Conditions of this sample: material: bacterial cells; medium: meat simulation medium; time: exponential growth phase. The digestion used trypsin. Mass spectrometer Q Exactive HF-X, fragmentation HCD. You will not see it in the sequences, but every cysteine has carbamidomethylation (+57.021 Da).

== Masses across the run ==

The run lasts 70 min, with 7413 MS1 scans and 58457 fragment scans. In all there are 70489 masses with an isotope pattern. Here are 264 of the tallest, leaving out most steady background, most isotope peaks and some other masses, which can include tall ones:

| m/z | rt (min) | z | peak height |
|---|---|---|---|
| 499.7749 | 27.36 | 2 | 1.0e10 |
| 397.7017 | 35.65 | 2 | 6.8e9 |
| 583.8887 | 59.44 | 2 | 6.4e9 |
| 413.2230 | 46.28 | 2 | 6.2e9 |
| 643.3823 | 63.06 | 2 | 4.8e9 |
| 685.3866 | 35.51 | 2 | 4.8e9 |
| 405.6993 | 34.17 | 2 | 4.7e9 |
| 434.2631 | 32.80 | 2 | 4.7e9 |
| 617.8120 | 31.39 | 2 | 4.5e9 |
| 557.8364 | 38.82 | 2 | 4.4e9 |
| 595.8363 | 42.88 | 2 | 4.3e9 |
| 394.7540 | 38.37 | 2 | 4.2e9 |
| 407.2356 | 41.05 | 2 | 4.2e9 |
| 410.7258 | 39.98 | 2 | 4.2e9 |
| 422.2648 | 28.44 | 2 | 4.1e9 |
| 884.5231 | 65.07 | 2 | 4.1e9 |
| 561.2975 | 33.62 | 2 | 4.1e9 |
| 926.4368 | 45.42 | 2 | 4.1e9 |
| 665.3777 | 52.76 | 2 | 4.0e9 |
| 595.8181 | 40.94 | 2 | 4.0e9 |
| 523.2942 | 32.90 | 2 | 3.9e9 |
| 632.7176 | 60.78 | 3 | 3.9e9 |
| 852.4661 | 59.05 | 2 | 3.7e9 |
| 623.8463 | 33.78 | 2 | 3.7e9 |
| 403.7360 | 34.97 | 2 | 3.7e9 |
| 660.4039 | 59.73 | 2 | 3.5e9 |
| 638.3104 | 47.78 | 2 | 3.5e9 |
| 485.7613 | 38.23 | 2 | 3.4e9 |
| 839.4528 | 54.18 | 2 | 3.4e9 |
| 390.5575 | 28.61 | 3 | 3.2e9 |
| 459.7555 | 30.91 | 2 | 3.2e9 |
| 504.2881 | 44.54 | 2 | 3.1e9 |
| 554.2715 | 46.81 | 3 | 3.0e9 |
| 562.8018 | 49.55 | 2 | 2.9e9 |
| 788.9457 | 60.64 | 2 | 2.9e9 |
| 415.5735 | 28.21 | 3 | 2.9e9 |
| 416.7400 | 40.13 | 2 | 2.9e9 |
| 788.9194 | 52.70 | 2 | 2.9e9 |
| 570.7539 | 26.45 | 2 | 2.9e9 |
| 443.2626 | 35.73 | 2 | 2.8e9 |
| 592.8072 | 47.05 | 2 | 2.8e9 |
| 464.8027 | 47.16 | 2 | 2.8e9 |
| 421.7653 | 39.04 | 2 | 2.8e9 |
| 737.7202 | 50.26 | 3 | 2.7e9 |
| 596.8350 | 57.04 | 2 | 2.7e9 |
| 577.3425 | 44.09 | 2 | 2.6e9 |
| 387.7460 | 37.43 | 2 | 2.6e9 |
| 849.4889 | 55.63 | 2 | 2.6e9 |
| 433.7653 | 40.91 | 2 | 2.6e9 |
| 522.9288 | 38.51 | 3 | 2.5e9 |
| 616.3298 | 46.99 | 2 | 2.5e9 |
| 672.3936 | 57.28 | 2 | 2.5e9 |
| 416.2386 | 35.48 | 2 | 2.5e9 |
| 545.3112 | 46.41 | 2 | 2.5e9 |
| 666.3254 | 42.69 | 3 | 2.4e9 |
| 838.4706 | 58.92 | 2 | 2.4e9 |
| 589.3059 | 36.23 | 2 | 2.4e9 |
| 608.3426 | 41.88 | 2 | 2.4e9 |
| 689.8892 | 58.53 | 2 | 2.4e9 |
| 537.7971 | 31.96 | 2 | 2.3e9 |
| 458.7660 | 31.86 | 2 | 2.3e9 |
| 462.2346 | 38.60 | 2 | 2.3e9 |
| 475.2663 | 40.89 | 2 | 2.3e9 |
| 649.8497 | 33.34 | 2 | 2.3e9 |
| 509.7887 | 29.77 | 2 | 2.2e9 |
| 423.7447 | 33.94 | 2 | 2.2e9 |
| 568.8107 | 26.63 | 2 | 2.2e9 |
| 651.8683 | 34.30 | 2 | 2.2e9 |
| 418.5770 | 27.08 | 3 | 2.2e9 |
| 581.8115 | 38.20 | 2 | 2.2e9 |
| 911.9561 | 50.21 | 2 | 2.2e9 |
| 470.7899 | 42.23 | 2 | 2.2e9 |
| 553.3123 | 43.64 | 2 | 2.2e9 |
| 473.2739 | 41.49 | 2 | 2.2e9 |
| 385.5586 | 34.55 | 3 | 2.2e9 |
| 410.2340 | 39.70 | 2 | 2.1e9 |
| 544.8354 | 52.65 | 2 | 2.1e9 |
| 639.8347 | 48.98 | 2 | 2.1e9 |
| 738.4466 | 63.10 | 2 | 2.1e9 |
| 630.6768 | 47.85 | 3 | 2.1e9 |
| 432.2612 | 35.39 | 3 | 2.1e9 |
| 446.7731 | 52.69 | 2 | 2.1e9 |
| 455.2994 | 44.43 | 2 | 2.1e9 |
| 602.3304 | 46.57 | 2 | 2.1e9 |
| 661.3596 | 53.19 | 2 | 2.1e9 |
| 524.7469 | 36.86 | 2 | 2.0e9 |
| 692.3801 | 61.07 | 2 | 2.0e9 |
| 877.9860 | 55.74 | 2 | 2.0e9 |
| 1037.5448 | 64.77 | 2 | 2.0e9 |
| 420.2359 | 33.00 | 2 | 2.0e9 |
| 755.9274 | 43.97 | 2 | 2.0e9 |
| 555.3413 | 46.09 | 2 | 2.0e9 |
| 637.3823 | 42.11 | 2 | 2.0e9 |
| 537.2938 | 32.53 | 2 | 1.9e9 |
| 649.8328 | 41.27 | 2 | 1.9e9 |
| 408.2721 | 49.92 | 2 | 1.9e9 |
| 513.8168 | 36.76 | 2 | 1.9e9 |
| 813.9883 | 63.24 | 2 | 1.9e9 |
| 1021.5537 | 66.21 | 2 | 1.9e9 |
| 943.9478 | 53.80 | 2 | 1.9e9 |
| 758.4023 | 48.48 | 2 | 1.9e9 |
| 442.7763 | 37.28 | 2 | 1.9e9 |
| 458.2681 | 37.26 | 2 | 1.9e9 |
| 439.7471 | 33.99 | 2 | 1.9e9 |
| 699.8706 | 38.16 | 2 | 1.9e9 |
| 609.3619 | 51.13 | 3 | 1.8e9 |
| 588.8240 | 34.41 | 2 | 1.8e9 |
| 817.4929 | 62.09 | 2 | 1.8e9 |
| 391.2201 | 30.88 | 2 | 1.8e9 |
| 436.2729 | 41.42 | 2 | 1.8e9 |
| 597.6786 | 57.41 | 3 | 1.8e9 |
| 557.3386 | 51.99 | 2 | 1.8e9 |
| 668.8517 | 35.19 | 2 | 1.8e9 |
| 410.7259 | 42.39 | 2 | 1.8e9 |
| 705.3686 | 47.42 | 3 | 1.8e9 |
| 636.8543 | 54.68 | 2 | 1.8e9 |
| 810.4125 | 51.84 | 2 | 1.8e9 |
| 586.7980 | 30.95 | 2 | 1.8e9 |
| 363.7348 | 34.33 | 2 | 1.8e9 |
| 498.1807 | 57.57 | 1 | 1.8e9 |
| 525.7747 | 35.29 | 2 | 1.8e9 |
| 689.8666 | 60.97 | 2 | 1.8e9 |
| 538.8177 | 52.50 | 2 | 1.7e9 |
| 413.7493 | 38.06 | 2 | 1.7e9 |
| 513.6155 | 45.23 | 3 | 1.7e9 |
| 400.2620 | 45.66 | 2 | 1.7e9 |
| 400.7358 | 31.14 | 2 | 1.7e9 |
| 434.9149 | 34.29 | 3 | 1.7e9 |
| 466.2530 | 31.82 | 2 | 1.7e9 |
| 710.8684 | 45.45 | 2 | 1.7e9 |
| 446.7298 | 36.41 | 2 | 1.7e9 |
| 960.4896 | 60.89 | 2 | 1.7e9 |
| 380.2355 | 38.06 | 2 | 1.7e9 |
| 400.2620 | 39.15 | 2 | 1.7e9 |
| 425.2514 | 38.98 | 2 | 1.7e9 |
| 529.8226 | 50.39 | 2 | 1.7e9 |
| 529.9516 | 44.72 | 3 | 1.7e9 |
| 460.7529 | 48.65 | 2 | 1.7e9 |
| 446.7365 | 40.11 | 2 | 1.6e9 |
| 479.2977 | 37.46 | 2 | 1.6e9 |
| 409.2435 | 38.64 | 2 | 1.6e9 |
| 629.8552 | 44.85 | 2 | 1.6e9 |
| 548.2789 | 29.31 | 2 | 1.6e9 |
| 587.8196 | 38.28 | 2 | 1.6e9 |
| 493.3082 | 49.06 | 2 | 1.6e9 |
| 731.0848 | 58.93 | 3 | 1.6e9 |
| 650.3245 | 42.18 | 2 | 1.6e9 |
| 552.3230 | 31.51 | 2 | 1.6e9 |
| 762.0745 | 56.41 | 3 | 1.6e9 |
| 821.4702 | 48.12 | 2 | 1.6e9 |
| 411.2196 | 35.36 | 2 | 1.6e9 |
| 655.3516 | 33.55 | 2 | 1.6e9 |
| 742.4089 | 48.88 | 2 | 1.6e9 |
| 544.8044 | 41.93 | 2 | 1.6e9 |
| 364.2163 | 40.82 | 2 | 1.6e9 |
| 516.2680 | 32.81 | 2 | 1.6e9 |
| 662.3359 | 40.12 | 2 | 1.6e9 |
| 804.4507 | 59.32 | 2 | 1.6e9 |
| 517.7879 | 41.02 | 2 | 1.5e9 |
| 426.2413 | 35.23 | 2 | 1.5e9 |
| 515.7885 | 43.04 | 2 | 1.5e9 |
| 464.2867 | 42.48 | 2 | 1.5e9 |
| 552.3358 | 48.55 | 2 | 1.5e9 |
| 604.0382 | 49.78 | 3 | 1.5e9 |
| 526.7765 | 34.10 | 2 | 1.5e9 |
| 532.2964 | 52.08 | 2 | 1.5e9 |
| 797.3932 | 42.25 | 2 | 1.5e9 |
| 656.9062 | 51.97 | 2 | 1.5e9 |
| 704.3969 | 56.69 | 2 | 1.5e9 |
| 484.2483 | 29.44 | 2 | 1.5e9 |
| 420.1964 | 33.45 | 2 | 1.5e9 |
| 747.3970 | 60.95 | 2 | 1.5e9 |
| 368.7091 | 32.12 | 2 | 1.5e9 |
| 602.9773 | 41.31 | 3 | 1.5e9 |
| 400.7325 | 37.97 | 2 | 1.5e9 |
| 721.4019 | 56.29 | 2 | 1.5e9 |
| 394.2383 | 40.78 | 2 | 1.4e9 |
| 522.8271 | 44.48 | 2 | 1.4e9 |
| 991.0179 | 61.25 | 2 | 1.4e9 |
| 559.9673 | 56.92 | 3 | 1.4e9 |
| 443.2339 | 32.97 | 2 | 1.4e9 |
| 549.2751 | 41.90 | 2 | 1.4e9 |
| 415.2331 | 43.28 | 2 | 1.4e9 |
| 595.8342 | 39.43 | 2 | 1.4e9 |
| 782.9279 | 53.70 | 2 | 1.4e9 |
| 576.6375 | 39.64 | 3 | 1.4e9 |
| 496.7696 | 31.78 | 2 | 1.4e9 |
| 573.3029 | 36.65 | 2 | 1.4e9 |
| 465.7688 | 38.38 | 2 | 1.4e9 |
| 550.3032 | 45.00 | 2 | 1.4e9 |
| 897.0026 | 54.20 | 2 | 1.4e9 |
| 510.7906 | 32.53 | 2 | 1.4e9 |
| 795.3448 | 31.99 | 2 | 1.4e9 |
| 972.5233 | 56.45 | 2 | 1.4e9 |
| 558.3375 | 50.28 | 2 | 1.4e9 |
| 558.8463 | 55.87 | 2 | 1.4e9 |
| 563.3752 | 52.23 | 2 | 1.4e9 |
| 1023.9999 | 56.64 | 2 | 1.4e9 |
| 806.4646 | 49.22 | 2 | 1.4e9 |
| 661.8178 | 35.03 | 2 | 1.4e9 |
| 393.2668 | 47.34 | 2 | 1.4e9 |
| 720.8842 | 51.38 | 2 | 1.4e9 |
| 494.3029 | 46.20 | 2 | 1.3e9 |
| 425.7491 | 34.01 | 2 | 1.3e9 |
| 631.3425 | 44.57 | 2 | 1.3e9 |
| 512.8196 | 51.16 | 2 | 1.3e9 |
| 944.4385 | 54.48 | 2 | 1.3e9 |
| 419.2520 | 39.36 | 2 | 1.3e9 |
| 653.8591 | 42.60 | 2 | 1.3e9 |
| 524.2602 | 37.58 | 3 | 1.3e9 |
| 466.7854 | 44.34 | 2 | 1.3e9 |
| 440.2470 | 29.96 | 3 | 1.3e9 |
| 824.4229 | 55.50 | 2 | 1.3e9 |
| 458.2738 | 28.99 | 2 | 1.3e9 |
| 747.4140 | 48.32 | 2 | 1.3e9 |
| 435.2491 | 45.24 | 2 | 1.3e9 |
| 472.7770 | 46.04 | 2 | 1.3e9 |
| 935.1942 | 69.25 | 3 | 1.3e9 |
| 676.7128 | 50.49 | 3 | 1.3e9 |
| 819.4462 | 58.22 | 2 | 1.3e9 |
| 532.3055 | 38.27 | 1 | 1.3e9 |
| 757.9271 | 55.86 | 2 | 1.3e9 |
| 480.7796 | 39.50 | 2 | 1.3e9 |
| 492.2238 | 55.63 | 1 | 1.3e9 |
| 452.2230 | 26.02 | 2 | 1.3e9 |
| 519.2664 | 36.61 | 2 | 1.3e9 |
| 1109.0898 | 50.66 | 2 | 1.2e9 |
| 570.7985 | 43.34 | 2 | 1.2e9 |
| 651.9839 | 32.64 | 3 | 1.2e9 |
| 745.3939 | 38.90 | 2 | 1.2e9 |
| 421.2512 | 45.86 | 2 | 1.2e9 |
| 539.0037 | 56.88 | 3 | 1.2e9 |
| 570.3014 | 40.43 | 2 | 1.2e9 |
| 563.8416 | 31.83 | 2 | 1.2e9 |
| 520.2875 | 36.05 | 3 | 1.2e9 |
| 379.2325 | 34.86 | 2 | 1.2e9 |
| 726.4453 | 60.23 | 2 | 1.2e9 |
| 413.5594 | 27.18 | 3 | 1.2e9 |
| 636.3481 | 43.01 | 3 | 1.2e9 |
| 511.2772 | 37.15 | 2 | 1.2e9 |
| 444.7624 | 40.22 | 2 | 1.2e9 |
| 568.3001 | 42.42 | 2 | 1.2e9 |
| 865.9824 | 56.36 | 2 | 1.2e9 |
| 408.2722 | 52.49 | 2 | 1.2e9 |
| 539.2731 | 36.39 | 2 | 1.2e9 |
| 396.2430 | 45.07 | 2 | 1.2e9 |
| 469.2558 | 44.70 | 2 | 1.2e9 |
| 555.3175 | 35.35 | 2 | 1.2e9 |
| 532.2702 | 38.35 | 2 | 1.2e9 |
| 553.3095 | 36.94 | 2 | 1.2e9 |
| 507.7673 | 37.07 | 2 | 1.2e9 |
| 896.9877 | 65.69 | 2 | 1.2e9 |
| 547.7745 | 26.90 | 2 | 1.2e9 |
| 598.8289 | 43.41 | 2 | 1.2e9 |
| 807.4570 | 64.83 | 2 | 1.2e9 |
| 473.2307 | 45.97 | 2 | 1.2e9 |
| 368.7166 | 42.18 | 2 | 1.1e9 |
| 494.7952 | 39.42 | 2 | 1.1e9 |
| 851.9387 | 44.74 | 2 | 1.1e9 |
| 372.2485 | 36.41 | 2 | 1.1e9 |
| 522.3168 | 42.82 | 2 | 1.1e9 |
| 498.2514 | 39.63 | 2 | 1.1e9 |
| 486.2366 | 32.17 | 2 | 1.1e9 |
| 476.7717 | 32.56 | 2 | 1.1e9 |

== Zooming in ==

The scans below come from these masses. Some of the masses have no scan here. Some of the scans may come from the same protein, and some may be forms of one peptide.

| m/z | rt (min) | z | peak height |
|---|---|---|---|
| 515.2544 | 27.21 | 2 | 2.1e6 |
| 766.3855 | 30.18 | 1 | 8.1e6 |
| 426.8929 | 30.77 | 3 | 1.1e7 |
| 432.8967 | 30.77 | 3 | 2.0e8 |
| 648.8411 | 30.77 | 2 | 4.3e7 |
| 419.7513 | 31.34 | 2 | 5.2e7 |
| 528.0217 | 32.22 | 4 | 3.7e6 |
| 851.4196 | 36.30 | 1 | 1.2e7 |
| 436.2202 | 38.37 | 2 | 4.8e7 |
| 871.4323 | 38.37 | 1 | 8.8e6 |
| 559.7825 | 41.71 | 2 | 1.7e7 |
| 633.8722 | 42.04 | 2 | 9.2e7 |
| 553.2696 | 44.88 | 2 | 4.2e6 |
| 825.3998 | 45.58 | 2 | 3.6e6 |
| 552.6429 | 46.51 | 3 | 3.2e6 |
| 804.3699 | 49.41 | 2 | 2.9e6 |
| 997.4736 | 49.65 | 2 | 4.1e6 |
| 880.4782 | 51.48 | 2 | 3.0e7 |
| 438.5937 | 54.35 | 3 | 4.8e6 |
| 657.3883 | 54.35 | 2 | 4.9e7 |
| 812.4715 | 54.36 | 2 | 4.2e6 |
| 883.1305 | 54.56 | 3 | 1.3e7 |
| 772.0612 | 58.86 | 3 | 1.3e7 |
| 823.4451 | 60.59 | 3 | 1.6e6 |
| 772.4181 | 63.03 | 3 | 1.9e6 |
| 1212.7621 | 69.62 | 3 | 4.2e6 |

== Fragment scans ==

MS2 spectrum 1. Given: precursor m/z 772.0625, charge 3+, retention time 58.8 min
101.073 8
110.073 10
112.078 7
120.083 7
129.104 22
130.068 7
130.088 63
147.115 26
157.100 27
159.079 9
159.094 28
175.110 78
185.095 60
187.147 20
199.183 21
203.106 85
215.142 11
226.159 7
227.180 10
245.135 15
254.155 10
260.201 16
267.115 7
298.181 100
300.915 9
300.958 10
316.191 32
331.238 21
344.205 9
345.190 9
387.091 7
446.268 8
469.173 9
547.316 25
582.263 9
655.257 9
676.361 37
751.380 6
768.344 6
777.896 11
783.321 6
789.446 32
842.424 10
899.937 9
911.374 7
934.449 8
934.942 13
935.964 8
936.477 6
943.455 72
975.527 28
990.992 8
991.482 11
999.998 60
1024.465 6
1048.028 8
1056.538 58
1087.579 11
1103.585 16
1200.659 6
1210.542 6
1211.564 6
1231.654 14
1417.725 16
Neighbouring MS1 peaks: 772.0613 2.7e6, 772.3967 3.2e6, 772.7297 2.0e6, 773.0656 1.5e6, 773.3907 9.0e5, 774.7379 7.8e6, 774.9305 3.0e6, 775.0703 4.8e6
Peak identities: y1 at 147.115, y2 at 260.201, y3 at 331.238, y4 at 446.268, y5 at 547.316, y6 at 676.361, y7 at 789.446, y8 at 975.527, y9 at 1103.585, y10 at 1231.654, y11 at 1417.725, y12^2+ at 777.896, y13^2+ at 842.424, y14^2+ at 899.937, y15^2+ at 943.455, y16^2+ at 999.998, y17^2+ at 1056.538, b2 at 203.106, b3 at 316.191, y1-H2O at 129.104, y1-NH3 at 130.088, y15-H2O^2+ at 934.449, y16-H2O^2+ at 990.992, y16-NH3^2+ at 991.482, y17-NH3^2+ at 1048.028, b2-H2O at 185.095, b3-H2O at 298.181, a2 at 175.110, internal TL-CO at 187.147, internal LL-CO at 199.183, internal TL at 215.142, internal LL at 227.180, internal EH at 267.115, internal SDEH at 469.173, immonium Q at 101.073, immonium H at 110.073, immonium W at 159.094
Possible identities:
1. TTLLSDEHWQQWLETDALK (prob. 99%)
Source protein: Putative oligoendopeptidase (BTBSAS_110032, A0A2X0QEI6)

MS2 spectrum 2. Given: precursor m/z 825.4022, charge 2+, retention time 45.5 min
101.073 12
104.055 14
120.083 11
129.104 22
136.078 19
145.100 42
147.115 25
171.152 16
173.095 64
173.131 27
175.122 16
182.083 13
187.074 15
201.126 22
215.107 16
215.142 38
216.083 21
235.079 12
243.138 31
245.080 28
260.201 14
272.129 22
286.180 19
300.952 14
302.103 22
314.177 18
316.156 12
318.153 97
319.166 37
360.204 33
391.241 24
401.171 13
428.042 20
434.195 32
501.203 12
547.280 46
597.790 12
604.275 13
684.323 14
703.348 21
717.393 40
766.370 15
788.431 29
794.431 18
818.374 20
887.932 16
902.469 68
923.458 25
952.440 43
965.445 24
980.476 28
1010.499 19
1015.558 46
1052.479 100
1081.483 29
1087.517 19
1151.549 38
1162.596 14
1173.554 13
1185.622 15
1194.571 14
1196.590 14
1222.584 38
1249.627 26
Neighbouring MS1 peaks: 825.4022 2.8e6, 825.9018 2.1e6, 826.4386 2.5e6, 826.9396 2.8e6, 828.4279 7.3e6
Peak identities: y1 at 147.115, y3 at 319.166, y4 at 434.195, y5 at 547.280, y7 at 717.393, y8 at 788.431, y9 at 902.469, y10 at 1015.558, y11 at 1162.596, y12 at 1249.627, b2 at 215.107, b3 at 272.129, b4 at 401.171, y1-H2O at 129.104, y12-CH4SO at 1185.622, internal DGE at 302.103, immonium M at 104.055
Possible identities:
1. VDGESM(ox)INAGILDGDK (prob. 99%)
Source protein: LexA repressor (lexA, A0A1D2L8G1)

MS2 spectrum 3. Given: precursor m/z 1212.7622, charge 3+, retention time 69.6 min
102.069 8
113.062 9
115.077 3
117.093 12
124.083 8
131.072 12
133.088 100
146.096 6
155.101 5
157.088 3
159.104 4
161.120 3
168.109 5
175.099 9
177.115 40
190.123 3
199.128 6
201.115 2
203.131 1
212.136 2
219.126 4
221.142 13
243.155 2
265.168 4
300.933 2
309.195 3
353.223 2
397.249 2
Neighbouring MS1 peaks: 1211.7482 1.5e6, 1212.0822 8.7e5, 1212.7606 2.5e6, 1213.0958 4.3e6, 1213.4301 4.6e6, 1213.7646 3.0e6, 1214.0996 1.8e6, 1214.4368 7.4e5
Peak identities: -
Possible identities: no confident match

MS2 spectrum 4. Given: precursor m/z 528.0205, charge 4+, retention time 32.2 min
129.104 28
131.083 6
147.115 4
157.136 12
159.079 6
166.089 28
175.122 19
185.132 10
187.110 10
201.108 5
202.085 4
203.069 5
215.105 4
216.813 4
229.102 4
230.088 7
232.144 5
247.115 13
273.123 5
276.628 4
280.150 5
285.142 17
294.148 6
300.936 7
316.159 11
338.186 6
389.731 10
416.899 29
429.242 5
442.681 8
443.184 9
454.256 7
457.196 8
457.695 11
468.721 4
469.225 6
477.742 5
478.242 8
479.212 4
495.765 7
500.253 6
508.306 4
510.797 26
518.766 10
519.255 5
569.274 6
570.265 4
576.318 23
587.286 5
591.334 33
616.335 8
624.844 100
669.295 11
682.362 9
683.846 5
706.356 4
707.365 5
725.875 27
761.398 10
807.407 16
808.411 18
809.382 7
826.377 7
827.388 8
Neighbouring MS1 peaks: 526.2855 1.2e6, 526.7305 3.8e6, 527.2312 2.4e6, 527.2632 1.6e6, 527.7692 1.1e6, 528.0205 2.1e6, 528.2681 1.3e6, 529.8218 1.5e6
Peak identities: -
Possible identities: unknown

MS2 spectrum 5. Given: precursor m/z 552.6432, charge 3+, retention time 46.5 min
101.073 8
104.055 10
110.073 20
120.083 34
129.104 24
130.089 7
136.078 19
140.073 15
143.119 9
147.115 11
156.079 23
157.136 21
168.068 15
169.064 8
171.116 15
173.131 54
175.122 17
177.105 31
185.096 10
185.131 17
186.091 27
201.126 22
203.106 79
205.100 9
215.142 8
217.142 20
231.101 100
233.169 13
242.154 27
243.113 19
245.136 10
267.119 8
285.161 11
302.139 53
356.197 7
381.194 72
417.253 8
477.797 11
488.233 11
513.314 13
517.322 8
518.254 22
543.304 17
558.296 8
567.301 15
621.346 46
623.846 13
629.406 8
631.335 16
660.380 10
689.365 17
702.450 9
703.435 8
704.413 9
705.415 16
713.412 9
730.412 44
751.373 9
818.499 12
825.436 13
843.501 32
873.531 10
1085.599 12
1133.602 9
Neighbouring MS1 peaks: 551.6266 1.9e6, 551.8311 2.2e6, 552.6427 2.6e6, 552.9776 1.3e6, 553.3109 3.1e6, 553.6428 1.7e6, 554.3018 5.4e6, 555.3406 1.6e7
Peak identities: -
Possible identities: unknown

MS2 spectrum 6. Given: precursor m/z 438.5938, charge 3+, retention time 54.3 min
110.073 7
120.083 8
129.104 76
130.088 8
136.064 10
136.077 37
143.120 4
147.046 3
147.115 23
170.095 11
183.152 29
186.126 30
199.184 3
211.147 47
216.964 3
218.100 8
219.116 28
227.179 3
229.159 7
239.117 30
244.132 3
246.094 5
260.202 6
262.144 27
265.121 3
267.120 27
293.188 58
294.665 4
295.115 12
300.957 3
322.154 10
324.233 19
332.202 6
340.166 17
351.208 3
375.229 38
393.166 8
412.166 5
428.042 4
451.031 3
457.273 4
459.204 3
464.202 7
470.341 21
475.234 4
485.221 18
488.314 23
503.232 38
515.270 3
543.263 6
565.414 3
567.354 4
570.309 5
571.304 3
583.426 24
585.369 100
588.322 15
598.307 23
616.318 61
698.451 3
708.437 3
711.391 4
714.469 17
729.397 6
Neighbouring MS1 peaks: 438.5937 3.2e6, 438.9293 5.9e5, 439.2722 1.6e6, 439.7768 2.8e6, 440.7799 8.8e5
Peak identities: y1 at 147.115, y2 at 262.144, y3 at 375.229, y4 at 488.314, y5 at 585.369, y5^2+ at 293.188, y6 at 698.451, b2 at 239.117, b3 at 340.166, b4 at 503.232, b5 at 616.318, b6 at 729.397, y1-H2O at 129.104, y1-NH3 at 130.088, y2-H2O at 244.132, y5-H2O at 567.354, b3-H2O at 322.154, b4-H2O at 485.221, b5-H2O at 598.307, b6-H2O at 711.391, a4 at 475.234, a5 at 588.322, internal LP-CO at 183.152, internal LL-CO at 199.184, internal LP at 211.147, internal LL at 227.179, internal TY at 265.121, internal LLP at 324.233, internal HTYL at 515.270, immonium H at 110.073, immonium Y at 136.077
Possible identities:
1. THTYLLPLLDK (prob. 99%)
Source protein: DEAD-box ATP-dependent RNA helicase CshB (cshB, A0A1D2K914)

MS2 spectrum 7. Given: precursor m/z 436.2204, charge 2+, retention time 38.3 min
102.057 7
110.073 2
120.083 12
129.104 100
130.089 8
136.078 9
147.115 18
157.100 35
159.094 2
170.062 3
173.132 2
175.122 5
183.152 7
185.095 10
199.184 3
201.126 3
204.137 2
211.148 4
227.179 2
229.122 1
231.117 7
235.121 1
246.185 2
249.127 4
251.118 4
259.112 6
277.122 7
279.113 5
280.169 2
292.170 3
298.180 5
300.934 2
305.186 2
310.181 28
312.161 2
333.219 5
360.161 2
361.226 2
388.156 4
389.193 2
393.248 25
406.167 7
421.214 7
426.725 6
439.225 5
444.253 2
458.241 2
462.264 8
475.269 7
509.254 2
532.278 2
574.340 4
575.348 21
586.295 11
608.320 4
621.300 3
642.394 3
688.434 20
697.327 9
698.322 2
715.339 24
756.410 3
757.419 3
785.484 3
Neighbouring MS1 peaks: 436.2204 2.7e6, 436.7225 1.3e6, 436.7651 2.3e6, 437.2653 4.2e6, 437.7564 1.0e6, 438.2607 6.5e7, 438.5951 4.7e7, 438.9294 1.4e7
Peak identities: y1 at 147.115, y2 at 310.181, y3 at 439.225, y4 at 586.295, y5 at 715.339, b2 at 157.100, y1-NH3 at 130.089, y2-H2O at 292.170, y3-H2O at 421.214, y5-H2O at 697.327, a2 at 129.104, internal VE-CO at 201.126, internal VE at 229.122, internal EF-CO at 249.127, internal EF-H2O at 259.112, internal EF at 277.122, internal EFE-H2O at 388.156, internal EFE at 406.167, immonium E at 102.057, immonium F at 120.083, immonium Y at 136.078
Possible identities:
1. GVEFEYK (prob. 99%)
Source protein: DEAD-box ATP-dependent RNA helicase CshB (cshB, A0A1D2K914)
Looks chimeric with: SPLIESVK (2+), giving b2 at 185.095, y2 at 246.185, b3 at 298.180, y3 at 333.219, y4 at 462.264, y5 at 575.348, y6 at 688.434, y7 at 785.484

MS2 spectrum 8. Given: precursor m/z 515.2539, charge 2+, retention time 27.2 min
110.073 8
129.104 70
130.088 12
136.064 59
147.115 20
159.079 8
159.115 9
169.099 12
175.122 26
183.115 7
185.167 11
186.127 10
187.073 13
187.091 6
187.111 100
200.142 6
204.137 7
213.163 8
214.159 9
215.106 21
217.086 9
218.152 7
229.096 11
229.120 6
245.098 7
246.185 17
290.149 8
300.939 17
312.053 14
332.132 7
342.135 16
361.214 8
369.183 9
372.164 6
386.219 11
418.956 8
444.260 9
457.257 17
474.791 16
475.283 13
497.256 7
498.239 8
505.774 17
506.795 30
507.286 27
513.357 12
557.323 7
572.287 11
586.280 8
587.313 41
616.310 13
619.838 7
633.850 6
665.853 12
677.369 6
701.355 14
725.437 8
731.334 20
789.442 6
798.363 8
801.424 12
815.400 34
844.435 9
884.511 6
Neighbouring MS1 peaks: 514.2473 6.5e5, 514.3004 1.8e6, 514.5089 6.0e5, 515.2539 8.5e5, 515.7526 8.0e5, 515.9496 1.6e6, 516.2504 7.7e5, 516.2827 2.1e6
Peak identities: y1 at 147.115, y2 at 246.185, y3 at 361.214, y5 at 587.313, y6 at 701.355, y7 at 815.400, b2 at 215.106, y1-H2O at 129.104, y1-NH3 at 130.088, a2 at 187.111, internal PED at 342.135
Possible identities:
1. DVNNPEDVK (prob. 95%)
Source protein: Glycoside hydrolase family 1 protein (CNY62_05175, A0A1D2L4U3)

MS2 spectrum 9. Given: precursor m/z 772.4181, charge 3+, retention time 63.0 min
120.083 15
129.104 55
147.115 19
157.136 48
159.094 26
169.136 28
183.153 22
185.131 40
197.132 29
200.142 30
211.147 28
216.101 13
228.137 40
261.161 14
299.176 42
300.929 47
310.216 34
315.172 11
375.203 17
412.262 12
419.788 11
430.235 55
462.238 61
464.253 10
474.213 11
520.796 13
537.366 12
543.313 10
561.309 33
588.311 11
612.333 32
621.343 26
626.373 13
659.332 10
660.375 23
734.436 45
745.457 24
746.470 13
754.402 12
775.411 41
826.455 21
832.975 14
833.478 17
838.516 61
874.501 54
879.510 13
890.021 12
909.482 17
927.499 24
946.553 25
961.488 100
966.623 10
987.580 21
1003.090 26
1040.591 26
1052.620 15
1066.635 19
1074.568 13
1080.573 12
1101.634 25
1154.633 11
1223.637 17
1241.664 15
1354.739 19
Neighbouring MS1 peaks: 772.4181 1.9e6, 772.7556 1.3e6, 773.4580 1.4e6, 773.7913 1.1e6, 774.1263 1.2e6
Peak identities: y1 at 147.115, y2 at 261.161, y3 at 375.203, y4 at 462.238, y5 at 561.309, y6 at 660.375, y7 at 775.411, y8 at 961.488, y9 at 1074.568, b2 at 228.137, b5 at 626.373, b7 at 826.455, b8 at 927.499, b8^2+ at 464.253, b9 at 1040.591, b9^2+ at 520.796, b10 at 1154.633, b11 at 1241.664, b11^2+ at 621.343, b12 at 1354.739, y1-H2O at 129.104, b8-H2O at 909.482, b11-H2O at 1223.637, b11-H2O^2+ at 612.333, a2 at 200.142, internal LNS at 315.172, immonium W at 159.094
Possible identities:
1. LNRLEEATLNSIWDVVSNNK (prob. 99%)
Source protein: Putative oligoendopeptidase (BTBSAS_110032, A0A2X0QEI6)

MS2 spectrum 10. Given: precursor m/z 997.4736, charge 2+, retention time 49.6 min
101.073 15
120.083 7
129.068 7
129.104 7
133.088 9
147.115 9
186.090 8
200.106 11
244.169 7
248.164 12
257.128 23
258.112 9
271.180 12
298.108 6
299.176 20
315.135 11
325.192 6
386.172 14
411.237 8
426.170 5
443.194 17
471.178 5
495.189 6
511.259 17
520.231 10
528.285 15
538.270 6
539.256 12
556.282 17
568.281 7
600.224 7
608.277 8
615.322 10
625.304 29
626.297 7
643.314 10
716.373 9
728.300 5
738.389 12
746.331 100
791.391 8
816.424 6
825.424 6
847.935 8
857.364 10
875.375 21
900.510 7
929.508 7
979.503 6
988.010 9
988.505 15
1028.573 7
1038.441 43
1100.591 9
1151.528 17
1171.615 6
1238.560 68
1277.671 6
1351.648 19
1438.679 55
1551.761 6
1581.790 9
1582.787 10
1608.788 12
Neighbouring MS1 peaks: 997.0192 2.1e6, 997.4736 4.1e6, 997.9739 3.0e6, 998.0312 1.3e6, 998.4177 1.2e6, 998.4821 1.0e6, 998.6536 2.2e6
Peak identities: y1 at 147.115, y4 at 520.231, y6 at 746.331, y7 at 875.375, y8 at 1038.441, y9 at 1151.528, y10 at 1238.560, y11 at 1351.648, y12 at 1438.679, y13 at 1551.761, y14 at 1608.788, b2 at 129.068, b3 at 257.128, b4 at 386.172, b5 at 443.194, b6 at 556.282, b7 at 643.314, y1-H2O at 129.104, y7-H2O at 857.364, b5-NH3 at 426.170, b6-H2O at 538.270, b6-NH3 at 539.256, b7-H2O at 625.304, b8-H2O at 738.389, b9-H2O at 825.424, a2 at 101.073, a6 at 528.285, internal GQ at 186.090, internal QE at 258.112, internal GQE at 315.135, internal EPED at 471.178, internal PEDEE at 600.224
Possible identities:
1. AGQEGISISIYEPEDEEK (prob. 90%)
Source protein: DEAD-box ATP-dependent RNA helicase CshB (cshB, A0A1D2K914)
Looks chimeric with: AGAVIGTDHAAEAITGFYTK (2+), giving b3 at 200.106, y2 at 248.164, b4 at 299.176, y5 at 615.322, y6 at 716.373, y11 at 1171.615, b14 at 1277.671

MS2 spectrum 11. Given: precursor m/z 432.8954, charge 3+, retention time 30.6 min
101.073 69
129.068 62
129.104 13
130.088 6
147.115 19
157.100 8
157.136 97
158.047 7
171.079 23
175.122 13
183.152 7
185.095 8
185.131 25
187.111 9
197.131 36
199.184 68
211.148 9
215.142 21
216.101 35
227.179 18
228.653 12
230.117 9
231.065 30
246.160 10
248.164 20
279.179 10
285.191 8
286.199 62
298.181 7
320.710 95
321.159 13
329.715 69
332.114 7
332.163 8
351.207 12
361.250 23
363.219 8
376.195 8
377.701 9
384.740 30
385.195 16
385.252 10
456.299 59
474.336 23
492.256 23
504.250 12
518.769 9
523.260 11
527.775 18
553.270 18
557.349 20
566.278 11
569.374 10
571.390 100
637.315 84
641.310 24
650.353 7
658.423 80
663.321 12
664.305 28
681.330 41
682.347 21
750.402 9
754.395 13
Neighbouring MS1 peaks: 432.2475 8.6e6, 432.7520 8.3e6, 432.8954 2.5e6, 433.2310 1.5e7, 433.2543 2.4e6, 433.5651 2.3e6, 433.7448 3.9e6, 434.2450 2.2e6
Peak identities: y1 at 175.122, y2 at 246.160, y4 at 504.250, y5 at 641.310, y5^2+ at 321.159, y6 at 754.395, y6^2+ at 377.701, y8^2+ at 492.256, y9^2+ at 527.775, y9-H2O^2+ at 518.769, b10-NH3^2+ at 553.270, a2 at 215.142, immonium Q at 101.073
Possible identities:
1. ELATQIHEEAR (prob. 90%)
Source protein: DEAD-box ATP-dependent RNA helicase CshB (cshB, A0A1D2K914)

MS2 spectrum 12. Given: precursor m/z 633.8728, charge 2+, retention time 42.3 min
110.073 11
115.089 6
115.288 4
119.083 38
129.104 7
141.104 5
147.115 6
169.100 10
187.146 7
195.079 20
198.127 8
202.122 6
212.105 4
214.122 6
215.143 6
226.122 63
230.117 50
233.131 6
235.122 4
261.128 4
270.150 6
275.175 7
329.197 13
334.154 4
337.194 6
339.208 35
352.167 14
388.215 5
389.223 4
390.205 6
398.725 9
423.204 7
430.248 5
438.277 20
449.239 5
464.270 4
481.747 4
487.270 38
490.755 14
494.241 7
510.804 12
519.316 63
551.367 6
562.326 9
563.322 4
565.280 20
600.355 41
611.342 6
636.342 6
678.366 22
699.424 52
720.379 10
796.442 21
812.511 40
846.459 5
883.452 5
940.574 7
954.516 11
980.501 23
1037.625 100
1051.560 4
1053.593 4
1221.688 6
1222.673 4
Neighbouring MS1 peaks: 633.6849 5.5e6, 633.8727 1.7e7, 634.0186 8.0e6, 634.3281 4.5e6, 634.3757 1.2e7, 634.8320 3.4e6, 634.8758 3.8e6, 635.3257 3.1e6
Peak identities: y3 at 329.197, y4 at 430.248, y5 at 487.270, y6 at 600.355, y7 at 699.424, y8 at 812.511, y9 at 940.574, y10 at 1037.625, y10^2+ at 519.316, b2 at 230.117, y10-NH3^2+ at 510.804, b2-H2O at 212.105, a2 at 202.122, internal QP-CO at 198.127, internal QP at 226.122, internal PQI at 339.208, internal PQIV at 438.277, internal PQIVI at 551.367
Possible identities:
1. TQPQIVIGTPGR (prob. 99%)
Source protein: DEAD-box ATP-dependent RNA helicase CshB (cshB, A0A1D2K914)

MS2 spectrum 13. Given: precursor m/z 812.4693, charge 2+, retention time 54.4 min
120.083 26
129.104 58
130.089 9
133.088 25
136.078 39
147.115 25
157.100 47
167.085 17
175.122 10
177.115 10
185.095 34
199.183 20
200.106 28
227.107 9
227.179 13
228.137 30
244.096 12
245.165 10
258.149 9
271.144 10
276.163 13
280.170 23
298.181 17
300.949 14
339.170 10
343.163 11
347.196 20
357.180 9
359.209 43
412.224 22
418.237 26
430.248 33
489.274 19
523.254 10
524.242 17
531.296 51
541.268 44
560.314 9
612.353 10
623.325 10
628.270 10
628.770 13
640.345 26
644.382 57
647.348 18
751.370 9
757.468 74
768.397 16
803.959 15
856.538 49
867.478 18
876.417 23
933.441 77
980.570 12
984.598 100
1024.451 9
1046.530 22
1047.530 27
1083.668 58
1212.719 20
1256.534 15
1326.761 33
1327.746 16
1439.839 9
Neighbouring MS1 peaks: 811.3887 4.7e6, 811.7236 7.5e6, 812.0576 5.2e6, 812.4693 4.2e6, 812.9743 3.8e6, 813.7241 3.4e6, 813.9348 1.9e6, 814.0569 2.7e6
Peak identities: y1 at 175.122, y3 at 359.209, y4 at 430.248, y5 at 531.296, y6 at 644.382, y7 at 757.468, y8 at 856.538, y9 at 984.598, y10 at 1083.668, y11 at 1212.719, y12 at 1326.761, y13 at 1439.839, b2 at 185.095, b3 at 298.181, b4 at 412.224, b5 at 541.268, b6 at 640.345, b7 at 768.397, b8 at 867.478, b2-H2O at 167.085, b3-H2O at 280.170, b5-H2O at 523.254, b5-NH3 at 524.242, b7-NH3 at 751.370, a2 at 157.100, p-NH3^2+ at 803.959, internal II-CO at 199.183, internal II at 227.179, internal LN at 228.137, internal NE at 244.096, internal LNE-H2O at 339.170, internal LNE at 357.180
Possible identities:
1. PSLNEVQVIITAPSR (prob. 99%)
Source protein: DEAD-box ATP-dependent RNA helicase CshB (cshB, A0A1D2K914)

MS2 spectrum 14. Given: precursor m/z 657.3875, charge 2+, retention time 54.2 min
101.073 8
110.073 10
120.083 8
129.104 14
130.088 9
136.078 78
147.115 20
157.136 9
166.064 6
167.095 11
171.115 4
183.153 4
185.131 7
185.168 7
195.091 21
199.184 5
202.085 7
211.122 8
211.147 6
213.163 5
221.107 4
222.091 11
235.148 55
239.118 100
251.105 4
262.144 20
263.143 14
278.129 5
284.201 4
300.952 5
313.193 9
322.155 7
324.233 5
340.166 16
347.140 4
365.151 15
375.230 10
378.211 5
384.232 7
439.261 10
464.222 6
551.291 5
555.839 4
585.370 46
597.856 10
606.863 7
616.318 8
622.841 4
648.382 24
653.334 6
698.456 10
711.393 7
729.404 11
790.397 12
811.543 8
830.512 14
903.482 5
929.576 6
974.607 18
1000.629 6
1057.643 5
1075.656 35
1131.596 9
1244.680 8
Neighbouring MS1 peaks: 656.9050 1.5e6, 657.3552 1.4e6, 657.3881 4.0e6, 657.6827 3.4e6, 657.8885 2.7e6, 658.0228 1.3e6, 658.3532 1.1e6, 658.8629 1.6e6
Same neutral mass as scan 6, at another charge and at about the same time. Shared peaks include scan 6's b3, b5, b6, y1, y2, y3, y5 and y6.
Peak identities: y1 at 147.115, y2 at 262.144, y3 at 375.230, y5 at 585.370, y6 at 698.456, y7 at 811.543, y8 at 974.607, y9 at 1075.656, y10^2+ at 606.863, b2 at 239.118, b3 at 340.166, b5 at 616.318, b6 at 729.404, y1-H2O at 129.104, y1-NH3 at 130.088, y9-H2O at 1057.643, y10-H2O^2+ at 597.856, b2-H2O at 221.107, b3-H2O at 322.155, b6-H2O at 711.393, a2 at 211.122, p-H2O^2+ at 648.382, internal LP-CO at 183.153, internal LP at 211.147, internal LLP at 324.233, internal TYL at 378.211, internal PLLD at 439.261, immonium H at 110.073, immonium Y at 136.078
Possible identities:
1. THTYLLPLLDK (prob. 99%)
Source protein: DEAD-box ATP-dependent RNA helicase CshB (cshB, A0A1D2K914)
Looks chimeric with: YVNSYVIDLIHTNYQK (3+), giving b2 at 263.143, b4 at 464.222, y5 at 653.334, y6 at 790.397, y7 at 903.482, y9 at 1131.596, y10 at 1244.680

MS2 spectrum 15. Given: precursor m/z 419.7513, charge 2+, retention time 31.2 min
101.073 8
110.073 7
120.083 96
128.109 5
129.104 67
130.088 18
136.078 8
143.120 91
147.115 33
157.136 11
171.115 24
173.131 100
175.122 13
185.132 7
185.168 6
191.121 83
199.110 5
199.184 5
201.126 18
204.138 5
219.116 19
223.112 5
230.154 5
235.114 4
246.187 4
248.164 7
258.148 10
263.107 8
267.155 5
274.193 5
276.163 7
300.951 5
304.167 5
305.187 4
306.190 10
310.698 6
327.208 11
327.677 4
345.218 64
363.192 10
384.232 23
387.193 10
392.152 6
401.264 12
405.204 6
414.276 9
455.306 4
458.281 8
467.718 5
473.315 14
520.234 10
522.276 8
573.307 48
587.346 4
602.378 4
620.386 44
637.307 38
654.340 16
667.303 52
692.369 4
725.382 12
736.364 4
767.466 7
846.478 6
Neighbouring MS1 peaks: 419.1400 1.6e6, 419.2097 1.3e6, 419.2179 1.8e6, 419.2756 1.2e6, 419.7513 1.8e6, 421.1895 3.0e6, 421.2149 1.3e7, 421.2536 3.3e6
Peak identities: y1 at 147.115, y2 at 248.164, y3 at 345.218, y4 at 473.315, y5 at 620.386, y5^2+ at 310.698, y6^2+ at 384.232, b2 at 219.116, y1-H2O at 129.104, y1-NH3 at 130.088, y2-H2O at 230.154, y3-H2O at 327.208, y4-H2O at 455.306, y5-H2O at 602.378, a2 at 191.121, internal PT-CO at 171.115, internal PT at 199.110, immonium F at 120.083
Possible identities:
1. AFFKPTK (prob. 99%)
Source protein: DEAD-box ATP-dependent RNA helicase CshB (cshB, A0A1D2K914)

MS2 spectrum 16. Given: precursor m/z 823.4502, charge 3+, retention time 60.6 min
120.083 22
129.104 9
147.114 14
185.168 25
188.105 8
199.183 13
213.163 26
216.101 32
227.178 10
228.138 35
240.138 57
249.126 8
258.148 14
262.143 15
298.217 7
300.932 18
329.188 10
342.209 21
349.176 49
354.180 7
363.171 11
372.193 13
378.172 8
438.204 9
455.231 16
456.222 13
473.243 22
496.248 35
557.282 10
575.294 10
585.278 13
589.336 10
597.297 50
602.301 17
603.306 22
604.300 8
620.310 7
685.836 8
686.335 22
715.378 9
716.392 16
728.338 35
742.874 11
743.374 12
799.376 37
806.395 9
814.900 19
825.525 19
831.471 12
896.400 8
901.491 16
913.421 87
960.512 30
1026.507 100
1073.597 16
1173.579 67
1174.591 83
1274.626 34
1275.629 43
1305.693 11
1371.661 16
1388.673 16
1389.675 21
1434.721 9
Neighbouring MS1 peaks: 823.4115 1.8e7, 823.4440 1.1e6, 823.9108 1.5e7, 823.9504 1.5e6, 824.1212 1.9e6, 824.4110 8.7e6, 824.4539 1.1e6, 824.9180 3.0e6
Peak identities: -
Possible identities: none found

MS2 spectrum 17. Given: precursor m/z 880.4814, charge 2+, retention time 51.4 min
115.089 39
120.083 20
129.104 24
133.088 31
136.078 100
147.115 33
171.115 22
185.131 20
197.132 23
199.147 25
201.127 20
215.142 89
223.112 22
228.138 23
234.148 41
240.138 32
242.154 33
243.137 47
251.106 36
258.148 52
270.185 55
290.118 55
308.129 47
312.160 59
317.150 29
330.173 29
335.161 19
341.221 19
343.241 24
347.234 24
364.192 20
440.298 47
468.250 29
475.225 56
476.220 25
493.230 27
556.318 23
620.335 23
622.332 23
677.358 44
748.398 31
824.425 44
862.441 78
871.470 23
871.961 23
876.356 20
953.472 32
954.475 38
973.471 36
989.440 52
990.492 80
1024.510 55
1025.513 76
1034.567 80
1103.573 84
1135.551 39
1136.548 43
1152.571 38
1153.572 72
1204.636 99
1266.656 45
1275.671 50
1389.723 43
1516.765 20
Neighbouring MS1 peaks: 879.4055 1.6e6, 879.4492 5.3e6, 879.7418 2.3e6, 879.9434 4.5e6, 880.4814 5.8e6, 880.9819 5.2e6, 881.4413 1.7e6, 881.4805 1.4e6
Peak identities: y1 at 147.115, y2 at 234.148, y3 at 347.234, y6 at 677.358, y7 at 748.398, y8 at 862.441, y9 at 990.492, y10 at 1103.573, y11 at 1204.636, y12 at 1275.671, y13 at 1389.723, b2 at 171.115, b3 at 258.148, b6 at 556.318, y1-H2O at 129.104, y9-NH3 at 973.471, b3-H2O at 240.138, b5-NH3 at 468.250, b13-H2O at 1266.656, p-H2O^2+ at 871.470, p-NH3^2+ at 871.961
Possible identities:
1. LGSLNATLQNASNELSK (prob. 90%)
Source protein: Putative oligoendopeptidase (BTBSAS_110032, A0A2X0QEI6)
Looks chimeric with: EISYIQAEGFSSGELK (2+), giving b2 at 243.137, b3 at 330.173, y6 at 620.335, y8 at 824.425, y9 at 953.472, y10 at 1024.510, y11 at 1152.571

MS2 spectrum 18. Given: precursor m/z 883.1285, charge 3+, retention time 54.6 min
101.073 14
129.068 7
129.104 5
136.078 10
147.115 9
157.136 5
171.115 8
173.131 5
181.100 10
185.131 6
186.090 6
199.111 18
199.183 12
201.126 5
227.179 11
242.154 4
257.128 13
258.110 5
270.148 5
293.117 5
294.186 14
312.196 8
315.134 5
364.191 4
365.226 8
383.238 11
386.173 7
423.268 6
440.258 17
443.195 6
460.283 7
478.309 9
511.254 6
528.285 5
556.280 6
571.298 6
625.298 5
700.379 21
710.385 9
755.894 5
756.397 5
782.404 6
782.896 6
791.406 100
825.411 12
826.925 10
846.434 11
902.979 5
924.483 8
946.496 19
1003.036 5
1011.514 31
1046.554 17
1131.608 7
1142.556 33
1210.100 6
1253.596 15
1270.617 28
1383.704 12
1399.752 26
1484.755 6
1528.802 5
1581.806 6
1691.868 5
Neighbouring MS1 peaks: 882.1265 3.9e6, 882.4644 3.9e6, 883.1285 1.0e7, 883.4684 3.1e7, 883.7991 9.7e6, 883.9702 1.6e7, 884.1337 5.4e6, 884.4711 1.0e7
Against scan 10, this peptide measures about 653.43 Da heavier. Recurring here: scan 10's b2, b3, b4, b5, b6 and y1. Moved by the same mass: scan 10's y6 to 1399.752 (y12 here), y7 to 1528.802 (y13 here), y8 to 1691.868 (y14 here).
Peak identities: y1 at 147.115, y4 at 460.283, y12 at 1399.752, y12^2+ at 700.379, y13 at 1528.802, y14 at 1691.868, y14^2+ at 846.434, y15^2+ at 902.979, y16^2+ at 946.496, y17^2+ at 1003.036, y18^2+ at 1046.554, y20^2+ at 1131.608, b2 at 129.068, b3 at 257.128, b4 at 386.173, b5 at 443.195, b6 at 556.280, b8 at 756.397, y1-H2O at 129.104, y13-H2O^2+ at 755.894, b7-H2O at 625.298, a2 at 101.073, a6 at 528.285, internal GQE at 315.134, internal SIY at 364.191, immonium Y at 136.078
Possible identities:
1. AGQEGISISIYEPEDEEKLVALEK (prob. 99%)
Source protein: DEAD-box ATP-dependent RNA helicase CshB (cshB, A0A1D2K914)
Looks chimeric with: IAPTIQMSVDTADYLK (2+), giving b2 at 185.131, y3 at 423.268, y6 at 710.385, y7 at 825.411, y8 at 924.483, y9 at 1011.514, y10 at 1142.556, y11 at 1270.617, y12 at 1383.704, y13 at 1484.755, y14 at 1581.806

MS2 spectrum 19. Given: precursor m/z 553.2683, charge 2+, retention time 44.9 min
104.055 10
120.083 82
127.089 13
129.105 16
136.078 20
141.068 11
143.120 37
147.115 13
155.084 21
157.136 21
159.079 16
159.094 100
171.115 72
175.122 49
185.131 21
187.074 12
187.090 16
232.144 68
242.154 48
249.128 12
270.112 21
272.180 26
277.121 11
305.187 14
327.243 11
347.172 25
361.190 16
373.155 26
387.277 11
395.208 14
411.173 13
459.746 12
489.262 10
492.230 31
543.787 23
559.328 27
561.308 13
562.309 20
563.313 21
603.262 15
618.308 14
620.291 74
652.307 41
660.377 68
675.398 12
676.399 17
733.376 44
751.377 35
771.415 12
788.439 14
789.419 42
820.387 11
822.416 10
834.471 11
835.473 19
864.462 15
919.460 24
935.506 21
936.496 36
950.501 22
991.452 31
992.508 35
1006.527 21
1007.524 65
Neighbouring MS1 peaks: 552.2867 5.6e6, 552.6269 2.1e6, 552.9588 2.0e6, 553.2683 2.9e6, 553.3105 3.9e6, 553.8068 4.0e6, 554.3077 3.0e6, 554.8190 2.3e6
Peak identities: y1 at 175.122, y3 at 361.190, y4 at 492.230, y5 at 620.291, y6 at 733.376, y7 at 919.460, b2 at 187.074, b3 at 373.155, y5-NH3 at 603.262, a2 at 159.079, immonium M at 104.055, immonium W at 159.094
Possible identities:
1. GEWIQMADR (prob. 99%)
Source protein: DEAD-box ATP-dependent RNA helicase CshB (cshB, A0A1D2K914)
Looks chimeric with: IGALVSMETGK (2+), giving y1 at 147.115, b2 at 171.115, b3 at 242.154, y3 at 305.187, y6 at 652.307, y7 at 751.377, y8 at 864.462, y9 at 935.506

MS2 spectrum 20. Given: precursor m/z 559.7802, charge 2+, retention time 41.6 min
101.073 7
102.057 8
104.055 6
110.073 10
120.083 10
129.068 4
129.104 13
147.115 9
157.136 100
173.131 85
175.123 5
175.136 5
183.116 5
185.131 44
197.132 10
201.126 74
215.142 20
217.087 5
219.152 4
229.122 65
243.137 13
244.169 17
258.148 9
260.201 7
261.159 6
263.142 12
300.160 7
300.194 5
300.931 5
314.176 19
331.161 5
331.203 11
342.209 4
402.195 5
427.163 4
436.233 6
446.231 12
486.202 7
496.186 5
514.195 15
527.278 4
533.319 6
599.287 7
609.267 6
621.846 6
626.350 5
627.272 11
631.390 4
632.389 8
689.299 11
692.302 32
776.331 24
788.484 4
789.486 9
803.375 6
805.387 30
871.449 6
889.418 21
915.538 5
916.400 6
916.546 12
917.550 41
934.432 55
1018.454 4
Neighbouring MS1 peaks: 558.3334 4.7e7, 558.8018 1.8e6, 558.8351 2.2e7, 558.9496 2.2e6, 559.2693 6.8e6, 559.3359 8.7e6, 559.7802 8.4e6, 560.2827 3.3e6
Peak identities: y1 at 147.115, y2 at 244.169, y3 at 331.203, y4 at 446.231, y6 at 692.302, y7 at 805.387, y8 at 934.432, b2 at 185.131, b3 at 314.176, y1-H2O at 129.104, a2 at 157.136, immonium E at 102.057, immonium M at 104.055
Possible identities:
1. AIEIMDDSPK (prob. 99%)
Source protein: LexA repressor (lexA, A0A1D2L8G1)

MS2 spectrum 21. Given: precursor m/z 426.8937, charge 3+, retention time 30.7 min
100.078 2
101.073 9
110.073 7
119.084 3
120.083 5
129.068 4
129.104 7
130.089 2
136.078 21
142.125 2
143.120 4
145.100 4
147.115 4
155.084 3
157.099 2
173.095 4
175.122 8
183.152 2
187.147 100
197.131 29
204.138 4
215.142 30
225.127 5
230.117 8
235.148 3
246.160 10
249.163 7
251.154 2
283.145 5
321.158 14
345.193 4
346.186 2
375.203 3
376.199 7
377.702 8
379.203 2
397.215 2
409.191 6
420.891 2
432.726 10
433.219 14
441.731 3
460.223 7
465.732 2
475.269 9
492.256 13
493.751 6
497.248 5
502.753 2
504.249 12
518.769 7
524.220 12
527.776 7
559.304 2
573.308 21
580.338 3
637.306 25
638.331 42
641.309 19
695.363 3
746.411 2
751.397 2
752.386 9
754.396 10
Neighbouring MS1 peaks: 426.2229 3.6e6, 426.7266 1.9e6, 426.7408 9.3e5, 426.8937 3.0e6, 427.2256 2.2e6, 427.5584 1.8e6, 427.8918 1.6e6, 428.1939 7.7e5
Compared with scan 11, this peptide measures about 18.01 Da lighter. Recurring here: scan 11's y2, y4, y5, y5^2+, y6, y6^2+, y8^2+ and y9^2+.
Peak identities: y1 at 175.122, y2 at 246.160, y3 at 375.203, y4 at 504.249, y5 at 641.309, y5^2+ at 321.158, y6 at 754.396, y6^2+ at 377.702, y7^2+ at 441.731, y8^2+ at 492.256, y9^2+ at 527.776, b2 at 225.127, b4 at 397.215, y7-H2O^2+ at 432.726, y7-NH3^2+ at 433.219, y9-H2O^2+ at 518.769, b4-H2O at 379.203, a2 at 197.131, p-H2O^3+ at 420.891, immonium Q at 101.073, immonium H at 110.073
Possible identities:
1. (pyro)-ELATQIHEEAR (prob. 70%)
2. something unlisted (prob. 30%)
Source protein: DEAD-box ATP-dependent RNA helicase CshB (cshB, A0A1D2K914), if the peptide is right

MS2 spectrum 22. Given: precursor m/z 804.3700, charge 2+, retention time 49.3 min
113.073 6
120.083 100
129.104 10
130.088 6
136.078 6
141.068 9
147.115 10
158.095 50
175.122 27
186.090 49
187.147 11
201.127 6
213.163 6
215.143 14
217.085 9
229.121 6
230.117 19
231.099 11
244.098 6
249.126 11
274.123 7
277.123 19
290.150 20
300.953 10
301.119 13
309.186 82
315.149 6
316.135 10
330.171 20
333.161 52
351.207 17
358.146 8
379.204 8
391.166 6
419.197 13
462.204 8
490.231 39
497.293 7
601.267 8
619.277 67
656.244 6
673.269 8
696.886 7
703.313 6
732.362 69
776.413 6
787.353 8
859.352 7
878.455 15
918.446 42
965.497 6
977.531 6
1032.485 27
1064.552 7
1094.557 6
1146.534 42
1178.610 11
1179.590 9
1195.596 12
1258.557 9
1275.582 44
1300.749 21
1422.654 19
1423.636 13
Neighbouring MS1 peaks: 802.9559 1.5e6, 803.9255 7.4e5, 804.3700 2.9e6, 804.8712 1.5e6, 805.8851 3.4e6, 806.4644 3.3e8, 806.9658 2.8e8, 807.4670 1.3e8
Peak identities: y1 at 175.122, y2 at 290.150, y3 at 419.197, y4 at 490.231, y5 at 619.277, y6 at 732.362, y7 at 918.446, y8 at 1032.485, y9 at 1146.534, y10 at 1275.582, y11 at 1422.654, b2 at 186.090, b3 at 333.161, b4 at 462.204, y5-H2O at 601.267, y10-NH3 at 1258.557, y11-NH3^2+ at 703.313, b3-H2O at 315.149, b3-NH3 at 316.135, b6-NH3 at 673.269, b7-NH3 at 859.352, a2 at 158.095, internal EN at 244.098, internal FE-CO at 249.126, internal FE at 277.123, internal FEN at 391.166, immonium F at 120.083
Possible identities:
1. NAFENNWIEAEDR (prob. 99%)
Source protein: Putative oligoendopeptidase (BTBSAS_110032, A0A2X0QEI6)

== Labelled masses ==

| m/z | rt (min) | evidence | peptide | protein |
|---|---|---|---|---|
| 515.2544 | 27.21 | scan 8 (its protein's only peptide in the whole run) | DVNNPEDVK | Glycoside hydrolase family 1 protein (A0A1D2L4U3) (rests on one peptide) |
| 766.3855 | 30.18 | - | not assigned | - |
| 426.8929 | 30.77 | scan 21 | (pyro)-ELATQIHEEAR (uncertain) | cshB, if the peptide is right |
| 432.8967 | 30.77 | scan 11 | ELATQIHEEAR | cshB |
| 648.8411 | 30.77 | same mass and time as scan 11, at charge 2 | ELATQIHEEAR | cshB |
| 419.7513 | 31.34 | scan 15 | AFFKPTK | cshB |
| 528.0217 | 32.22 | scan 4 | not assigned | - |
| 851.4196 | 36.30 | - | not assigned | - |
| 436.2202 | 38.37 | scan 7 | GVEFEYK | cshB |
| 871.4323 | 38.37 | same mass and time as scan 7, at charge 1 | GVEFEYK | cshB |
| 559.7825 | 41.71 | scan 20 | AIEIMDDSPK | lexA |
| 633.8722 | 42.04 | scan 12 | TQPQIVIGTPGR | cshB |
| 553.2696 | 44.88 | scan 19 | GEWIQMADR | cshB |
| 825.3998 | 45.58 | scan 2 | VDGESM(ox)INAGILDGDK | lexA |
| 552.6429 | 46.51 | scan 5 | not assigned | - |
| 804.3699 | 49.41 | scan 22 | NAFENNWIEAEDR | Putative oligoendopeptidase (A0A2X0QEI6) |
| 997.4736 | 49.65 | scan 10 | AGQEGISISIYEPEDEEK | cshB |
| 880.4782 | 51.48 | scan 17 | LGSLNATLQNASNELSK | Putative oligoendopeptidase (A0A2X0QEI6) |
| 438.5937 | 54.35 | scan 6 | THTYLLPLLDK | cshB |
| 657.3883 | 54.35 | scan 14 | THTYLLPLLDK | cshB |
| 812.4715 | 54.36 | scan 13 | PSLNEVQVIITAPSR | cshB |
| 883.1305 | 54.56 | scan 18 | AGQEGISISIYEPEDEEKLVALEK | cshB |
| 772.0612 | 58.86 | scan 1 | TTLLSDEHWQQWLETDALK | Putative oligoendopeptidase (A0A2X0QEI6) |
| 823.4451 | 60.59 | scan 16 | not assigned | - |
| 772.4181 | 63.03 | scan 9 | LNRLEEATLNSIWDVVSNNK | Putative oligoendopeptidase (A0A2X0QEI6) |
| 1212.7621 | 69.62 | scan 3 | not assigned | - |

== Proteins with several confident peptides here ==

- Scans 1, 9, 17 and 22: 4 peptides of Putative oligoendopeptidase (BTBSAS_110032, A0A2X0QEI6). These scans cover residues 95-111, 113-131, 256-275 and 338-350 of its 595 residues.
- Scans 2 and 20: 2 peptides of LexA repressor (lexA, A0A1D2L8G1). These scans cover residues 65-74 and 120-135 of its 201 residues.
- Scans 6, 7, 10, 11, 12, 13, 14, 15, 18 and 19: 9 peptides of DEAD-box ATP-dependent RNA helicase CshB (cshB, A0A1D2K914). These scans cover residues 25-31, 57-67, 70-95, 125-136, 340-363, 365-371 and 376-384 of its 447 residues. Scan 21 may belong here too.